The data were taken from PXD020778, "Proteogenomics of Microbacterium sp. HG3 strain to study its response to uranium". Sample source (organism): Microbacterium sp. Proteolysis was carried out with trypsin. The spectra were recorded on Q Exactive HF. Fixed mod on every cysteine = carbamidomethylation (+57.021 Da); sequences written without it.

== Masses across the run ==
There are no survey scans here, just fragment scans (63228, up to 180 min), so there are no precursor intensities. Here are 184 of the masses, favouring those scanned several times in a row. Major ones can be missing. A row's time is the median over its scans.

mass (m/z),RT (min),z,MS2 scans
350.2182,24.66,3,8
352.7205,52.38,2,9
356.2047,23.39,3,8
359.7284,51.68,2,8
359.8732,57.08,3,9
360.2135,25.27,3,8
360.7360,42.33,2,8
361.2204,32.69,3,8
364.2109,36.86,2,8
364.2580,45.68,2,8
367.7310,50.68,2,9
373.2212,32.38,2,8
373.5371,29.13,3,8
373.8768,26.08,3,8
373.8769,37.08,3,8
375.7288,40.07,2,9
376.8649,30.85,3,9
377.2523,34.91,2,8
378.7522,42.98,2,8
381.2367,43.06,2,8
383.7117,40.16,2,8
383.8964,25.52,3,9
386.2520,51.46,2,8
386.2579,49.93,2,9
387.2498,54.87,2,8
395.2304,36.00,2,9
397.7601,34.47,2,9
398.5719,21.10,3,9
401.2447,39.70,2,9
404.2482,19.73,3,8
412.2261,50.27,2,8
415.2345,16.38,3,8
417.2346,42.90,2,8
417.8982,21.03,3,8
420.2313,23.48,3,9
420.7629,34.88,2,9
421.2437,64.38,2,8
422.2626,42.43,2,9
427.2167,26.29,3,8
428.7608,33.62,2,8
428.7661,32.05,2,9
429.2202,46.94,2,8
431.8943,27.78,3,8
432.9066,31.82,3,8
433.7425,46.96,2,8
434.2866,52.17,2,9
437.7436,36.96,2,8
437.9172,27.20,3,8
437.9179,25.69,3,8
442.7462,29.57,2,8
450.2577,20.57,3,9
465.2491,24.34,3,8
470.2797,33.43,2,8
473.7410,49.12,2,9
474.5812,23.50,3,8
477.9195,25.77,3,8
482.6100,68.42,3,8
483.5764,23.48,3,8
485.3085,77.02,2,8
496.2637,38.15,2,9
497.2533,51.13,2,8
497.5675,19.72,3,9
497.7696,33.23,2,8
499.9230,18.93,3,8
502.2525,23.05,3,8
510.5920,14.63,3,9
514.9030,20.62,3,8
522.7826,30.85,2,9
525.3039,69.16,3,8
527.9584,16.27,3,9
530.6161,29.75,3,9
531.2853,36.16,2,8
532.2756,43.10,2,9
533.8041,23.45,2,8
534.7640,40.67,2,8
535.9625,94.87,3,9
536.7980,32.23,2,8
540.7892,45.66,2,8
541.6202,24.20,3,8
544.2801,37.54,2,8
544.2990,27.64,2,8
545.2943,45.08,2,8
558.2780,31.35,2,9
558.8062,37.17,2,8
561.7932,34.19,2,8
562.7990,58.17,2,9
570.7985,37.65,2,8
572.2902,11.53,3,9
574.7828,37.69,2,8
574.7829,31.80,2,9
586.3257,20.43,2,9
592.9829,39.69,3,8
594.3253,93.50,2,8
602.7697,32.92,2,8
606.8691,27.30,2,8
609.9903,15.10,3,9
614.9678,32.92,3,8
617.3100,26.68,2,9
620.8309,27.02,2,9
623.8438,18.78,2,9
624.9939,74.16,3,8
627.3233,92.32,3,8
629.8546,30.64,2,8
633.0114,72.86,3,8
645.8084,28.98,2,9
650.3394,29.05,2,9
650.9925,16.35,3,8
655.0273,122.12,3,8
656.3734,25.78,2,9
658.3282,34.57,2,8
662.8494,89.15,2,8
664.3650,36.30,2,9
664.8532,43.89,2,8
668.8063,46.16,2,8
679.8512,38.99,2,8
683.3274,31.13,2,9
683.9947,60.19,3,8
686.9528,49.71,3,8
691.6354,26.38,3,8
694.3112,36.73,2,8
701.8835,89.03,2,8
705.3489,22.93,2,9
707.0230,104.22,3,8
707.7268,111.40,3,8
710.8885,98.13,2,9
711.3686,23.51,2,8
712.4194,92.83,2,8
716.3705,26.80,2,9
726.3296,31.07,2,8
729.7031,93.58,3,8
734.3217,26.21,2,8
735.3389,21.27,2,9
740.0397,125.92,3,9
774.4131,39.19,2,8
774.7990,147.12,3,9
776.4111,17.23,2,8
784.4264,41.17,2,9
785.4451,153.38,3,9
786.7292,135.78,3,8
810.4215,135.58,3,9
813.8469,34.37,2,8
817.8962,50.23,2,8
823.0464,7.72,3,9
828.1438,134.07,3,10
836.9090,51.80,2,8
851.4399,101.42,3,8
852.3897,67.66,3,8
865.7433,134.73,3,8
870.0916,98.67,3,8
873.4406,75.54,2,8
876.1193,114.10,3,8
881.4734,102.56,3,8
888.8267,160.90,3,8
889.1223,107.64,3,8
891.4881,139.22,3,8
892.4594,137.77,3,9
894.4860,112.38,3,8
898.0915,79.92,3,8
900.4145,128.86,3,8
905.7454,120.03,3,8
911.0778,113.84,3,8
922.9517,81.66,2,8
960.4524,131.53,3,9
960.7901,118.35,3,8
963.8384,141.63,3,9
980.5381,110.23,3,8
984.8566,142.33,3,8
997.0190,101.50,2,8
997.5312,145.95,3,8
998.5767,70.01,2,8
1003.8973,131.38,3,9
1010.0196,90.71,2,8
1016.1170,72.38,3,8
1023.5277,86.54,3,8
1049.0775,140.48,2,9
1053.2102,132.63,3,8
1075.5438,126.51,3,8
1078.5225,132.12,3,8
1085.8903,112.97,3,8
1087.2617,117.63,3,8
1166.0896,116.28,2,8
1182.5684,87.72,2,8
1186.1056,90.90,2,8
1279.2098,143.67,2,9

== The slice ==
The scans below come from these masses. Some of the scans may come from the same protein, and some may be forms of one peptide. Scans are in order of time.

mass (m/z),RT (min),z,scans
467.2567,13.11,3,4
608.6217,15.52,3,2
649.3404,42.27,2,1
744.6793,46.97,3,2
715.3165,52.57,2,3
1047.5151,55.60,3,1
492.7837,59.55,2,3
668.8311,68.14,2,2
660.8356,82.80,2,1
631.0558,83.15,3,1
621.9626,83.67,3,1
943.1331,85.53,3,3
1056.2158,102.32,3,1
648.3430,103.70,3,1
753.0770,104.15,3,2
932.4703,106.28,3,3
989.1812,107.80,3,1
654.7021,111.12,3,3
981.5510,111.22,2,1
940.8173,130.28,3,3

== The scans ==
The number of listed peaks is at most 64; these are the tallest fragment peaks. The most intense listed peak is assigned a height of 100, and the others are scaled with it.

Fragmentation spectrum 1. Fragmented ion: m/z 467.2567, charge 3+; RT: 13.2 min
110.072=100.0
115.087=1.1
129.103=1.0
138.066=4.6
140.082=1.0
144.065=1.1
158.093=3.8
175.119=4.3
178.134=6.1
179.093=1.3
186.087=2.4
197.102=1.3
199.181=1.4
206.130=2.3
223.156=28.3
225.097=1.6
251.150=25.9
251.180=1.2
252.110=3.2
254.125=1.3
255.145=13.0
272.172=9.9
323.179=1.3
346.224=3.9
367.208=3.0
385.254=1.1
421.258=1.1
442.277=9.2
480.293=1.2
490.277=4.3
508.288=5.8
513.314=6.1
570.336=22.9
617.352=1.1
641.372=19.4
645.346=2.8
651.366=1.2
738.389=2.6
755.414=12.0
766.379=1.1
Top hit: HLLGSHNAGAGIPR [99%]
Ions assigned: 175.119 = y1, 272.172 = y2, 385.254 = y3, 442.277 = y4, 513.314 = y5, 570.336 = y6, 641.372 = y7, 755.414 = y8, 251.150 = b2, 421.258 = b4, 508.288 = b5, 645.346 = b6, 323.179 = b6++, 158.093 = y1-NH3, 255.145 = y2-NH3, 738.389 = y8-NH3, 346.224 = b3-H2O, 490.277 = b5-H2O, 223.156 = a2, 480.293 = a5, 617.352 = a6, 186.087 = internal NA, 197.102 = internal SH-CO, 225.097 = internal SH, 252.110 = internal HN, 110.072 = Imm-H

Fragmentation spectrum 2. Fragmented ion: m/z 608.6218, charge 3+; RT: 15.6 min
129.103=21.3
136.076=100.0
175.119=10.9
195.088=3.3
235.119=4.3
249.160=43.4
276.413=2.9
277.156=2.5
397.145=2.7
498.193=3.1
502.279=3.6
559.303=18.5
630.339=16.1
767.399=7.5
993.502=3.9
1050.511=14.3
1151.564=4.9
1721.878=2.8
Top hit: YLDSGHTGPEHAGPVMR [99%]
Ions assigned: 175.119 = y1, 502.279 = y4, 559.303 = y5, 630.339 = y6, 767.399 = y7, 993.502 = y9, 1050.511 = y10, 1151.564 = y11, 277.156 = b2, 249.160 = a2, 195.088 = internal GH, 397.145 = internal DSGH, 136.076 = Imm-Y

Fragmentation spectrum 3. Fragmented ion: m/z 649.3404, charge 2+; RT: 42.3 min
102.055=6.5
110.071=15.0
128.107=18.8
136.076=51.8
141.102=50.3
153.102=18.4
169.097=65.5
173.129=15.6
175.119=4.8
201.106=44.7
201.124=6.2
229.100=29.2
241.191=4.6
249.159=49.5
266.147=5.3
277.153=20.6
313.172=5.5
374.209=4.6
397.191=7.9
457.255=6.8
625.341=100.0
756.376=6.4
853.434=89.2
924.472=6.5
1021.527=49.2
Top hit: YLPAPMPAGGAPR [99%]
Ions assigned: 175.119 = y1, 457.255 = y5, 625.341 = y7, 313.172 = y7++, 756.376 = y8, 853.434 = y9, 924.472 = y10, 1021.527 = y11, 277.153 = b2, 374.209 = b3, 249.159 = a2, 141.102 = internal PA-CO, 169.097 = internal PA, 201.106 = internal PM-CO, 229.100 = internal PM, 397.191 = internal PAPM, 136.076 = Imm-Y

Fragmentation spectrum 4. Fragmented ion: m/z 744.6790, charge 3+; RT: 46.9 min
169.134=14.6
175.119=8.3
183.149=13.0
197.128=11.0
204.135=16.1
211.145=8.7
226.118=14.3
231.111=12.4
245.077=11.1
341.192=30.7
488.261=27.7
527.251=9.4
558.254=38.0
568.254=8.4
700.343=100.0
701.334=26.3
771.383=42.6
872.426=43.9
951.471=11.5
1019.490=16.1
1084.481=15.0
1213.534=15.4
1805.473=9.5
Top hit: DKGEGAPLSGGDEFTAPDFHGK [90%]
Ions assigned: 204.135 = y2, 341.192 = y3, 488.261 = y4, 700.343 = y6, 771.383 = y7, 872.426 = y8, 1019.490 = y9, 558.254 = b6, 1084.481 = b12, 1213.534 = b13, 226.118 = b2-H2O, 183.149 = internal PL-CO, 211.145 = internal PL, 245.077 = internal DE

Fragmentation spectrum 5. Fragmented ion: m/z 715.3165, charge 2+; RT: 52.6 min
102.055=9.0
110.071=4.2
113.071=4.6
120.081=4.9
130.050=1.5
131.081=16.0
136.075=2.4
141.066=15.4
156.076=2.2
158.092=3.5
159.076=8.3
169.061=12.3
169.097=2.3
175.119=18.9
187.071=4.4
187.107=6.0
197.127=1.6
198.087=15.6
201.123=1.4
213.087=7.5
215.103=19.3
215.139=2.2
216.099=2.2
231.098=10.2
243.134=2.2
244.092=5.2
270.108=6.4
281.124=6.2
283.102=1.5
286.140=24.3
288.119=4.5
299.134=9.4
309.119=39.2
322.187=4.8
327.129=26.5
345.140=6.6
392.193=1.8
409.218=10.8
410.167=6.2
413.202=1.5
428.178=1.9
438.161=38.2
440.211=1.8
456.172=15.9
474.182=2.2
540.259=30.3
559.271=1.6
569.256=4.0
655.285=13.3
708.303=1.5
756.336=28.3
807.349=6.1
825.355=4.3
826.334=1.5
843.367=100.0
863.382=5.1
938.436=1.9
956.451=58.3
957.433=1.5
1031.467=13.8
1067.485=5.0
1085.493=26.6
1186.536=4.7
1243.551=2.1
Top hit: EGGTELSTDMSFR [99%]
Ions assigned: 175.119 = y1, 322.187 = y2, 409.218 = y3, 540.259 = y4, 655.285 = y5, 756.336 = y6, 843.367 = y7, 956.451 = y8, 1085.493 = y9, 1186.536 = y10, 1243.551 = y11, 187.071 = b2, 244.092 = b3, 345.140 = b4, 474.182 = b5, 158.092 = y1-NH3, 392.193 = y3-NH3, 825.355 = y7-H2O, 826.334 = y7-NH3, 938.436 = y8-H2O, 1067.485 = y9-H2O, 169.061 = b2-H2O, 327.129 = b4-H2O, 456.172 = b5-H2O, 569.256 = b6-H2O, 102.055 = a1, 159.076 = a2, 216.099 = a3, 201.123 = internal LS, 213.087 = internal TE-H2O, 215.139 = internal EL-CO, 231.098 = internal TE, 243.134 = internal EL, 270.108 = internal GTE-H2O, 288.119 = internal GTE, 120.081 = Imm-F

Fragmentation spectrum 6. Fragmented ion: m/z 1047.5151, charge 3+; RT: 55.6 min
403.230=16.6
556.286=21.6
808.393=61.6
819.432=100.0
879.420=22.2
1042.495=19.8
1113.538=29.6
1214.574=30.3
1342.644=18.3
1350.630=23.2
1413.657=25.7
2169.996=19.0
Top hit: RAAAADGHADALFVTSTAAQTAYAGGAGYNAAK selected as M+1 [90%]
Ions assigned: 403.230 = y4, 808.393 = y9, 879.420 = y10, 1042.495 = y11, 1113.538 = y12, 1214.574 = y13, 1342.644 = y14, 1413.657 = y15, 556.286 = b6

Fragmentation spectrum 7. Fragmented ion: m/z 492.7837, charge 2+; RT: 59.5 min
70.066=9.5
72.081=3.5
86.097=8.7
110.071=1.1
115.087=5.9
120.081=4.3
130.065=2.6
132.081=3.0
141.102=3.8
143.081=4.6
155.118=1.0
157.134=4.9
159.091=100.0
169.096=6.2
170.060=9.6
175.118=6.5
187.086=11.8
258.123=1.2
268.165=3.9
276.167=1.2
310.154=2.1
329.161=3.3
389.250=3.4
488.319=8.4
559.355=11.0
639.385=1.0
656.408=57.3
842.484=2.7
Top hit: AAWPAVLTR [99%]
Ions assigned: 175.118 = y1, 276.167 = y2, 389.250 = y3, 488.319 = y4, 559.355 = y5, 656.408 = y6, 842.484 = y7, 143.081 = b2, 329.161 = b3, 639.385 = y6-NH3, 115.087 = a2, 141.102 = internal PA-CO, 169.096 = internal PA, 258.123 = internal AW, 268.165 = internal PAV, 70.066 = Imm-P, 72.081 = Imm-V, 86.097 = Imm-L/I, 159.091 = Imm-W

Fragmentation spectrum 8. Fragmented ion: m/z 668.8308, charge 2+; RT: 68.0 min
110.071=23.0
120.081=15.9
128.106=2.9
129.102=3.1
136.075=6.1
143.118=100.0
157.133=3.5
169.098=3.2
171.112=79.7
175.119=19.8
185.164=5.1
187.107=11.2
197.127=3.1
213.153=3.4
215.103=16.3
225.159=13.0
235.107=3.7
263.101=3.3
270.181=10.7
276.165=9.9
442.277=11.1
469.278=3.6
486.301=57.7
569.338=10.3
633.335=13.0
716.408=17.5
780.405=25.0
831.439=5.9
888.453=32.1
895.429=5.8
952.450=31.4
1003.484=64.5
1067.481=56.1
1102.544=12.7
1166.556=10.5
Top hit: GLVDGDFM[+15.9949]PLTR [99%]
Ions assigned: 175.119 = y1, 276.165 = y2, 486.301 = y4, 633.335 = y5, 780.405 = y6, 895.429 = y7, 952.450 = y8, 1067.481 = y9, 1166.556 = y10, 171.112 = b2, 270.181 = b3, 469.278 = y4-NH3, 569.338 = y5-CH4SO, 716.408 = y6-CH4SO, 831.439 = y7-CH4SO, 888.453 = y8-CH4SO, 1003.484 = y9-CH4SO, 1102.544 = y10-CH4SO, 143.118 = a2, 187.107 = internal VD-CO, 215.103 = internal VD, 235.107 = internal DF-CO, 263.101 = internal DF, 120.081 = Imm-F

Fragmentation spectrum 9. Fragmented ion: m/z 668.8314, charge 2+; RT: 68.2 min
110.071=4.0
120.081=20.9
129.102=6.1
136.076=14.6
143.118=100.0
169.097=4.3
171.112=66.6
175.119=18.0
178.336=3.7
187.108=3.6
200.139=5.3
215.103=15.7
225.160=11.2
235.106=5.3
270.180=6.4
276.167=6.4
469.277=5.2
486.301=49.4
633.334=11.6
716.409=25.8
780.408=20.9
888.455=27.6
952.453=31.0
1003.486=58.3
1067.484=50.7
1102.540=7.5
The same precursor as scan 8 and at about the same time. Recurring here: that scan's b3, y1, y2, y4, y5, y6, y8 and y9.
Top hit: GLVDGDFM[+15.9949]PLTR [99%]
Ions assigned: 175.119 = y1, 276.167 = y2, 486.301 = y4, 633.334 = y5, 780.408 = y6, 952.453 = y8, 1067.484 = y9, 171.112 = b2, 270.180 = b3, 469.277 = y4-NH3, 716.409 = y6-CH4SO, 888.455 = y8-CH4SO, 1003.486 = y9-CH4SO, 143.118 = a2, 187.108 = internal VD-CO, 215.103 = internal VD, 120.081 = Imm-F

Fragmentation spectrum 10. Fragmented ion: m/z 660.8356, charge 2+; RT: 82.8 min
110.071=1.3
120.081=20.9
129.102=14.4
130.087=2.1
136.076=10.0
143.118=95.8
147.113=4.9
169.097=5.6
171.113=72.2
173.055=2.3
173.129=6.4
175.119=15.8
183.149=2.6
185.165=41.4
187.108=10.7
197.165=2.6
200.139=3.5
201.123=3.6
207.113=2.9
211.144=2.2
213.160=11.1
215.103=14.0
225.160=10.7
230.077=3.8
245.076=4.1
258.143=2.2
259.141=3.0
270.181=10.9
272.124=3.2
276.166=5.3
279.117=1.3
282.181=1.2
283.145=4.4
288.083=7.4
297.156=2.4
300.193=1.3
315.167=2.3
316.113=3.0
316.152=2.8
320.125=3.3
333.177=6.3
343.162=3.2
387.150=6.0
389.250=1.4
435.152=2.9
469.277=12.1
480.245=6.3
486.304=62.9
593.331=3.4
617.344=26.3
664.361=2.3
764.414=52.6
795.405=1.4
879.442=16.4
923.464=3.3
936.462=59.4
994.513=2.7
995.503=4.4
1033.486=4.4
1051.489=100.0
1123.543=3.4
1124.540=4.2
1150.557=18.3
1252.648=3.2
Against scan 8, this peptide measures about 15.99 Da lighter. Recurring here: scan 8's b2, b3, y1, y2 and y4. Moved by the same mass: that scan's y5 to 617.344, y6 to 764.414, y7 to 879.442, y8 to 936.462, y9 to 1051.489.
Top hit: GLVDGDFMPLTR [99%]
Ions assigned: 175.119 = y1, 276.166 = y2, 389.250 = y3, 486.304 = y4, 617.344 = y5, 764.414 = y6, 879.442 = y7, 936.462 = y8, 1051.489 = y9, 1150.557 = y10, 171.113 = b2, 270.181 = b3, 259.141 = y2-NH3, 469.277 = y4-NH3, 1033.486 = y9-H2O, 143.118 = a2, 173.055 = internal DG, 183.149 = internal PL-CO, 187.108 = internal VD-CO, 211.144 = internal PL, 215.103 = internal VD, 272.124 = internal VDG, 279.117 = internal FM, 288.083 = internal DGD, 320.125 = internal GDF, 387.150 = internal VDGD, 435.152 = internal DGDF, 120.081 = Imm-F
Likely interfering peptide: IVSLDEAKEAGAMALFGEK (3+), giving 147.113 = y1, 213.160 = b2, 300.193 = b3, 333.177 = y3, 480.245 = y4, 593.331 = y5, 795.405 = y7, 923.464 = y9, 1123.543 = y11

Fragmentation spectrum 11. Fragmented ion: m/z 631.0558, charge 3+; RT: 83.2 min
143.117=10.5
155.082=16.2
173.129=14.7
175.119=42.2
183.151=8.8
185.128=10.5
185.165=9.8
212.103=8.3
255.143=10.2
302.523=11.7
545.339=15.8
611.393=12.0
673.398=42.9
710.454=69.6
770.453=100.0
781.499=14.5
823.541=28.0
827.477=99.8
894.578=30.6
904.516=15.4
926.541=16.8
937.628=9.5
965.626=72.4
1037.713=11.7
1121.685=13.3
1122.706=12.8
Top hit: LRDLIVIAAVGPGASAVLR [99%]
Ions assigned: 175.119 = y1, 545.339 = y5, 673.398 = y7, 770.453 = y8, 827.477 = y9, 926.541 = y10, 611.393 = b5, 710.454 = b6, 823.541 = b7, 894.578 = b8, 965.626 = b9, 1121.685 = b11, 155.082 = internal GP, 185.128 = internal IA, 212.103 = internal GPG

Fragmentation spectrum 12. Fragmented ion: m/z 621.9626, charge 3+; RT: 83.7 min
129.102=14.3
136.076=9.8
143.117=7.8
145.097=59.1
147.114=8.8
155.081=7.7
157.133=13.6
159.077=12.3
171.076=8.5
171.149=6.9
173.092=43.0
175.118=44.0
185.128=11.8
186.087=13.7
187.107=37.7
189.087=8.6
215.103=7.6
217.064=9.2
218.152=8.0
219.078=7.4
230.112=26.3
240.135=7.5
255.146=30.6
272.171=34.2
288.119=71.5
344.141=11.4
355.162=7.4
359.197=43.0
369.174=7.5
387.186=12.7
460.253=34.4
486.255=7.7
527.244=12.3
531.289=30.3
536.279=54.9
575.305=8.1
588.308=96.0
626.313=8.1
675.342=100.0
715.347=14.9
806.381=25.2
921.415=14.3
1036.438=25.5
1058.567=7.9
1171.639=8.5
Top hit: TADVVSAALDDMSGATSPR [99%]
Ions assigned: 175.118 = y1, 272.171 = y2, 460.253 = y4, 531.289 = y5, 588.308 = y6, 675.342 = y7, 806.381 = y8, 921.415 = y9, 1036.438 = y10, 173.092 = b2, 288.119 = b3, 387.186 = b4, 486.255 = b5, 255.146 = y2-NH3, 155.081 = b2-H2O, 369.174 = b4-H2O, 626.313 = b7-H2O, 145.097 = a2, 157.133 = internal AL-CO, 159.077 = internal SA, 171.076 = internal TS-H2O, 185.128 = internal AL, 187.107 = internal VS, 189.087 = internal TS, 215.103 = internal DV, 219.078 = internal MS, 230.112 = internal SAA

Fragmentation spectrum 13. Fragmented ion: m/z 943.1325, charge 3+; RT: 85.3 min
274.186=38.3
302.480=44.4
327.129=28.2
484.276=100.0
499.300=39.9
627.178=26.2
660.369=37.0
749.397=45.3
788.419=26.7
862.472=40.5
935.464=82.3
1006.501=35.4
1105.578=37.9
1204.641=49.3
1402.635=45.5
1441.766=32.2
Top hit: LGLHAADAIVDGAWGQM[+15.9949]VAM[+15.9949]QGTDIVR [90%]
Ions assigned: 274.186 = y2, 660.369 = y6, 788.419 = y7, 935.464 = y8, 1006.501 = y9, 1105.578 = y10, 749.397 = b8, 862.472 = b9, 1204.641 = b13

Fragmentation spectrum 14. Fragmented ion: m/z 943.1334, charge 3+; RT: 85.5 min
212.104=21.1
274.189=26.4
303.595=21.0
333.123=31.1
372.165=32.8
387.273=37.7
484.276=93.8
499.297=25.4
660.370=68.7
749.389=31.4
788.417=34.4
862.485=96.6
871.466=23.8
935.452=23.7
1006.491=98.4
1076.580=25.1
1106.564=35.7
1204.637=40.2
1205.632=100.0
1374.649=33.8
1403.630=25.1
Same precursor as scan 13 and at about the same time. The peaks in common include that scan's b8, b9, b13, y2, y6, y7, y8 and y9.
Top hit: LGLHAADAIVDGAWGQM[+15.9949]VAM[+15.9949]QGTDIVR [90%]
Ions assigned: 274.189 = y2, 387.273 = y3, 660.370 = y6, 788.417 = y7, 935.452 = y8, 1006.491 = y9, 749.389 = b8, 862.485 = b9, 1076.580 = b11, 1204.637 = b13, 871.466 = y8-CH4SO, 333.123 = internal GQM[+15.9949], 372.165 = internal WGQ

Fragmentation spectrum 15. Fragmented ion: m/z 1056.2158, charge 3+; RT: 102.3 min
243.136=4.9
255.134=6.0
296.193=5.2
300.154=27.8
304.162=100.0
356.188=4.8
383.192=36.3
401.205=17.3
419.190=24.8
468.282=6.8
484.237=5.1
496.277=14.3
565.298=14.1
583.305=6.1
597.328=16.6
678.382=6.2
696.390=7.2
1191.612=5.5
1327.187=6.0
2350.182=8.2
Top hit: unidentified

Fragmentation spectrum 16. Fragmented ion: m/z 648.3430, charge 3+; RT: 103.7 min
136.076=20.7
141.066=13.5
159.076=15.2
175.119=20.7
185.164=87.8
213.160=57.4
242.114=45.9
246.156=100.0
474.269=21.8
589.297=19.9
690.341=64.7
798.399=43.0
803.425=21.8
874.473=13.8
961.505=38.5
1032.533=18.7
Top hit: LVAAGDAEAIASALTDIDAR [99%]
Ions assigned: 175.119 = y1, 246.156 = y2, 474.269 = y4, 589.297 = y5, 690.341 = y6, 803.425 = y7, 874.473 = y8, 961.505 = y9, 1032.533 = y10, 213.160 = b2, 798.399 = b9, 185.164 = a2, 141.066 = internal AS-H2O, 159.076 = internal AS

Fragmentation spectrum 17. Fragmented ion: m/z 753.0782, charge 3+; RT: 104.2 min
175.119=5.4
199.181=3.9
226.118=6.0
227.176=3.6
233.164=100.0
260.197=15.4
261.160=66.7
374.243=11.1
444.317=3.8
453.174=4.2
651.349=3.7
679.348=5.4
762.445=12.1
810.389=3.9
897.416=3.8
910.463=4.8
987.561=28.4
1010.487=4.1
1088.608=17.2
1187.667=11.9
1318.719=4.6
Top hit: IFILDEAHMVTPQGFNALLK [90%]
Ions assigned: 260.197 = y2, 444.317 = y4, 762.445 = y7, 987.561 = y9, 1088.608 = y10, 1187.667 = y11, 1318.719 = y12, 261.160 = b2, 374.243 = b3, 651.349 = y12-NH3++, 233.164 = a2, 199.181 = internal IL-CO, 226.118 = internal PQ, 227.176 = internal IL, 453.174 = internal DEAH

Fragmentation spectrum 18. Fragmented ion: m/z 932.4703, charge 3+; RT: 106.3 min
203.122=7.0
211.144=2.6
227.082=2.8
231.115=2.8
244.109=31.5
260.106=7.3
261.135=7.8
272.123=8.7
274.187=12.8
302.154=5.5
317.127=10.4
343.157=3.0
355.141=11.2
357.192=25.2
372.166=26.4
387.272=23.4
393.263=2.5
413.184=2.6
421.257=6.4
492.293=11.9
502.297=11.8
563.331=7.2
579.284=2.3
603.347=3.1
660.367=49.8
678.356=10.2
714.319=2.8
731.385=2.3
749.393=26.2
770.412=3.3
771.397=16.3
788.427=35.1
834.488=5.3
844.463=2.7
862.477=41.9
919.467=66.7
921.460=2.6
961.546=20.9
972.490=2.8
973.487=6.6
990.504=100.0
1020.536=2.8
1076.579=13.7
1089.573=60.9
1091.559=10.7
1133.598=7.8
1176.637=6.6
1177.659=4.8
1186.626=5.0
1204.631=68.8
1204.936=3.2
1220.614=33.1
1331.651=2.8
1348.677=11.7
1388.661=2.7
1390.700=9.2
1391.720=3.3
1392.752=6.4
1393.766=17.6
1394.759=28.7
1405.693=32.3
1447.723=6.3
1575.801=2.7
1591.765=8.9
Relative to scan 13, this peptide measures about 31.99 Da lighter. Recurring here: scan 13's b8, b9, b13, y2, y6 and y7.
Top hit: LGLHAADAIVDGAWGQMVAMQGTDIVR [99%]
Ions assigned: 274.187 = y2, 387.272 = y3, 502.297 = y4, 603.347 = y5, 660.367 = y6, 788.427 = y7, 919.467 = y8, 990.504 = y9, 1089.573 = y10, 1220.614 = y11, 1348.677 = y12, 1405.693 = y13, 1591.765 = y14, 421.257 = b4, 492.293 = b5, 563.331 = b6, 678.356 = b7, 749.393 = b8, 862.477 = b9, 961.546 = b10, 1076.579 = b11, 1133.598 = b12, 1204.631 = b13, 1390.700 = b14, 1447.723 = b15, 1575.801 = b16, 770.412 = y7-H2O, 771.397 = y7-NH3, 972.490 = y9-H2O, 973.487 = y9-NH3, 1331.651 = y12-NH3, 1388.661 = y13-NH3, 731.385 = b8-H2O, 844.463 = b9-H2O, 1186.626 = b13-H2O, 393.263 = a4, 834.488 = a9, 1176.637 = a13, 203.122 = internal MV-CO, 231.115 = internal MV, 244.109 = internal WG, 260.106 = internal QM, 272.123 = internal VDG, 302.154 = internal MVA, 317.127 = internal GQM, 372.166 = internal WGQ

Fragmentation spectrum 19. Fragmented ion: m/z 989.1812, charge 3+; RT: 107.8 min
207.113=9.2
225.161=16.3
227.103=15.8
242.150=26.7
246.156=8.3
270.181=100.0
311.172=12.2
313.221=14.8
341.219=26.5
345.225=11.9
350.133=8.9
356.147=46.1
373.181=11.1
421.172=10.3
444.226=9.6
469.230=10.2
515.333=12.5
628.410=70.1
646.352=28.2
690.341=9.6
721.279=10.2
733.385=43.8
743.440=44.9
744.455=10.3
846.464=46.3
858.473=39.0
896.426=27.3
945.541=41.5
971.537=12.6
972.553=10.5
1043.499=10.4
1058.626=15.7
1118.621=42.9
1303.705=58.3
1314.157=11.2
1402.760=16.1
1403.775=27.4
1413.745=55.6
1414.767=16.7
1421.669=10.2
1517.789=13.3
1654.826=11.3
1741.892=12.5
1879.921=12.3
Top hit: VGLASFDVQGIHSHDVGQFLDDLGIAVR [99%]
Ions assigned: 345.225 = y3, 515.333 = y5, 628.410 = y6, 743.440 = y7, 858.473 = y8, 971.537 = y9, 1118.621 = y10, 1303.705 = y12, 1402.760 = y13, 1517.789 = y14, 1654.826 = y15, 1741.892 = y16, 270.181 = b3, 341.219 = b4, 690.341 = b7, 313.221 = a4, 242.150 = internal GLA, 350.133 = internal SFD, 421.172 = internal ASFD, 1403.775 = y13 isotope

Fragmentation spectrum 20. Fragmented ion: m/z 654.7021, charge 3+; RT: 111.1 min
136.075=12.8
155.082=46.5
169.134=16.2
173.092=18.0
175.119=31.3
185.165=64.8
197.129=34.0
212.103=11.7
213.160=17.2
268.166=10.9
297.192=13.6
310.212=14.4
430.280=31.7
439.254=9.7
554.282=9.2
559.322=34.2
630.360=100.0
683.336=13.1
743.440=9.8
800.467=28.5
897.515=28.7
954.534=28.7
Top hit: VLPVLEDELGPGIAEALAR [99%]
Ions assigned: 175.119 = y1, 430.280 = y4, 559.322 = y5, 630.360 = y6, 743.440 = y7, 800.467 = y8, 897.515 = y9, 954.534 = y10, 213.160 = b2, 310.212 = b3, 185.165 = a2, 155.082 = internal GP, 169.134 = internal PV-CO, 197.129 = internal PV, 212.103 = internal GPG, 268.166 = internal LGP, 439.254 = internal PVLE, 554.282 = internal PVLED

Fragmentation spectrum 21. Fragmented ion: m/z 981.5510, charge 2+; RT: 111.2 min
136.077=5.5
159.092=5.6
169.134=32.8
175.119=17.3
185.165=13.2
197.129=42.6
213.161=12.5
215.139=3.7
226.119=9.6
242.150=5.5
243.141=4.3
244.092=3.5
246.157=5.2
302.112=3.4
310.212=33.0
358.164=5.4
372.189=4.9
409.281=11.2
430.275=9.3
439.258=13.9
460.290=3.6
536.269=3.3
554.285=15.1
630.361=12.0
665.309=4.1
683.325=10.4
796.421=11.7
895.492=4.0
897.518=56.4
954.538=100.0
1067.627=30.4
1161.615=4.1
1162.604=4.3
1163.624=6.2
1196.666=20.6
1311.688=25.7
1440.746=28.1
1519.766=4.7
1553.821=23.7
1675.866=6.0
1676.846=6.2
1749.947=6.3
Same neutral mass as scan 20, in a different charge state and at about the same time. The peaks in common include scan 20's b2, b3, y1, y4, y6, y9 and y10.
Top hit: VLPVLEDELGPGIAEALAR [99%]
Ions assigned: 175.119 = y1, 246.157 = y2, 430.275 = y4, 630.361 = y6, 897.518 = y9, 954.538 = y10, 1067.627 = y11, 1196.666 = y12, 1311.688 = y13, 1440.746 = y14, 1553.821 = y15, 1749.947 = y17, 213.161 = b2, 310.212 = b3, 409.281 = b4, 895.492 = b8, 185.165 = a2, 169.134 = internal PV-CO, 197.129 = internal PV, 242.150 = internal GIA, 358.164 = internal LED, 439.258 = internal PVLE, 554.285 = internal PVLED, 683.325 = internal PVLEDE

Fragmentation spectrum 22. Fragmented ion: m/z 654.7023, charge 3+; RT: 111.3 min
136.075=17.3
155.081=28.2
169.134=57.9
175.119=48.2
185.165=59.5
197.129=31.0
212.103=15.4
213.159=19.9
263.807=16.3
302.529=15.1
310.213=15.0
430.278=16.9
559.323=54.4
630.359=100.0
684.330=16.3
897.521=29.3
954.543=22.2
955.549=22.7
Same precursor as scan 20 and at about the same time. The peaks in common include scan 20's b2, b3, y1, y4, y5, y6, y9 and y10.
Top hit: VLPVLEDELGPGIAEALAR [90%]
Ions assigned: 175.119 = y1, 430.278 = y4, 559.323 = y5, 630.359 = y6, 897.521 = y9, 954.543 = y10, 213.159 = b2, 310.213 = b3, 185.165 = a2, 155.081 = internal GP, 169.134 = internal PV-CO, 197.129 = internal PV, 212.103 = internal GPG, 955.549 = y10 isotope

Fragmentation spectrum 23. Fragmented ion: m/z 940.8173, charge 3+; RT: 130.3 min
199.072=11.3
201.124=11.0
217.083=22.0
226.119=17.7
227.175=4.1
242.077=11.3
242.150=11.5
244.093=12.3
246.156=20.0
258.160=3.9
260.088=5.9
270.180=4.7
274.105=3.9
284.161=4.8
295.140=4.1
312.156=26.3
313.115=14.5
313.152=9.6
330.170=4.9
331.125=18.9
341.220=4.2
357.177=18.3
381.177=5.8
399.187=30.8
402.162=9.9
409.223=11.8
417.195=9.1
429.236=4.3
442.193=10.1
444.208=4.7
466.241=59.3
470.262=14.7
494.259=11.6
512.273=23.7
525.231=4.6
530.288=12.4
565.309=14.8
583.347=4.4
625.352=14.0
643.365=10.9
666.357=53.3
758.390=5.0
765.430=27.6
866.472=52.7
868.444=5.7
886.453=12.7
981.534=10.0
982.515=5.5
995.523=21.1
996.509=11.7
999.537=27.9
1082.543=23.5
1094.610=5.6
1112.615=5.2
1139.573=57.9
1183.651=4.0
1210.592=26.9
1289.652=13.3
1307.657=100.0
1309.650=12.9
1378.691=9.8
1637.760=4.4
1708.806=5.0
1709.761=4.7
Top hit: DTLSLLDQLIAGSDAPAGSETVTVGYAR [99%]
Ions assigned: 246.156 = y2, 409.223 = y3, 466.241 = y4, 565.309 = y5, 666.357 = y6, 765.430 = y7, 866.472 = y8, 995.523 = y9, 1082.543 = y10, 1139.573 = y11, 1210.592 = y12, 1307.657 = y13, 1378.691 = y14, 1637.760 = y17, 1708.806 = y18, 217.083 = b2, 330.170 = b3, 417.195 = b4, 530.288 = b5, 643.365 = b6, 758.390 = b7, 886.453 = b8, 999.537 = b9, 1112.615 = b10, 1183.651 = b11, 1289.652 = y13-H2O, 199.072 = b2-H2O, 312.156 = b3-H2O, 399.187 = b4-H2O, 512.273 = b5-H2O, 625.352 = b6-H2O, 868.444 = b8-H2O, 981.534 = b9-H2O, 982.515 = b9-NH3, 1094.610 = b10-H2O, 201.124 = internal LS, 226.119 = internal PAG, 227.175 = internal LL, 242.077 = internal GSD-H2O, 242.150 = internal QL, 244.093 = internal DQ, 260.088 = internal GSD, 274.105 = internal SDA, 313.152 = internal PAGS, 331.125 = internal AGSD, 357.177 = internal LDQ, 429.236 = internal SLLD, 442.193 = internal PAGSE, 470.262 = internal LLDQ

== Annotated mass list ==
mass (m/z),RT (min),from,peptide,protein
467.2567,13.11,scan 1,HLLGSHNAGAGIPR,-
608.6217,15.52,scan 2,YLDSGHTGPEHAGPVMR,-
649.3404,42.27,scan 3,YLPAPMPAGGAPR,dnaX
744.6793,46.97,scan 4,DKGEGAPLSGGDEFTAPDFHGK,-
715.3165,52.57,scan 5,EGGTELSTDMSFR,-
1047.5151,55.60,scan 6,RAAAADGHADALFVTSTAAQTAYAGGAGYNAAK selected as M+1,-
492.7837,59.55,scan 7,AAWPAVLTR,dnaX
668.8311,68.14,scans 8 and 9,GLVDGDFM[+15.9949]PLTR,6-phosphofructokinase (A0ACD4B289)
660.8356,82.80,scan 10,GLVDGDFMPLTR,6-phosphofructokinase (A0ACD4B289)
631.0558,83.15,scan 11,LRDLIVIAAVGPGASAVLR,dnaX
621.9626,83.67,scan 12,TADVVSAALDDMSGATSPR,dnaX
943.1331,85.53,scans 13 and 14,LGLHAADAIVDGAWGQM[+15.9949]VAM[+15.9949]QGTDIVR,6-phosphofructokinase (A0ACD4B289)
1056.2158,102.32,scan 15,no label,-
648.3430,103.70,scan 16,LVAAGDAEAIASALTDIDAR,-
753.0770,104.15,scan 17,IFILDEAHMVTPQGFNALLK,dnaX
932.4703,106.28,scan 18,LGLHAADAIVDGAWGQMVAMQGTDIVR,6-phosphofructokinase (A0ACD4B289)
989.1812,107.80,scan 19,VGLASFDVQGIHSHDVGQFLDDLGIAVR,-
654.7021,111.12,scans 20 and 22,VLPVLEDELGPGIAEALAR,-
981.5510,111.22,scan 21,VLPVLEDELGPGIAEALAR,-
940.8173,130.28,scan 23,DTLSLLDQLIAGSDAPAGSETVTVGYAR,dnaX

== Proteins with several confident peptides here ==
- Scans 3, 7, 11, 12, 17 and 23: 6 peptides of DNA polymerase III subunit gamma/tau (dnaX, A0AAD3X525, Microbacterium maritypicum). These scans cover residues 123-142, 217-244, 297-315, 340-358, 488-496 and 563-575 of its 759 residues.
- Scans 8, 9, 10, 13, 14 and 18: 2 peptides of 6-phosphofructokinase (NMQ05_10515, A0ACD4B289, Microbacterium maritypicum). These scans cover residues 43-54 and 290-316 of its 342 residues.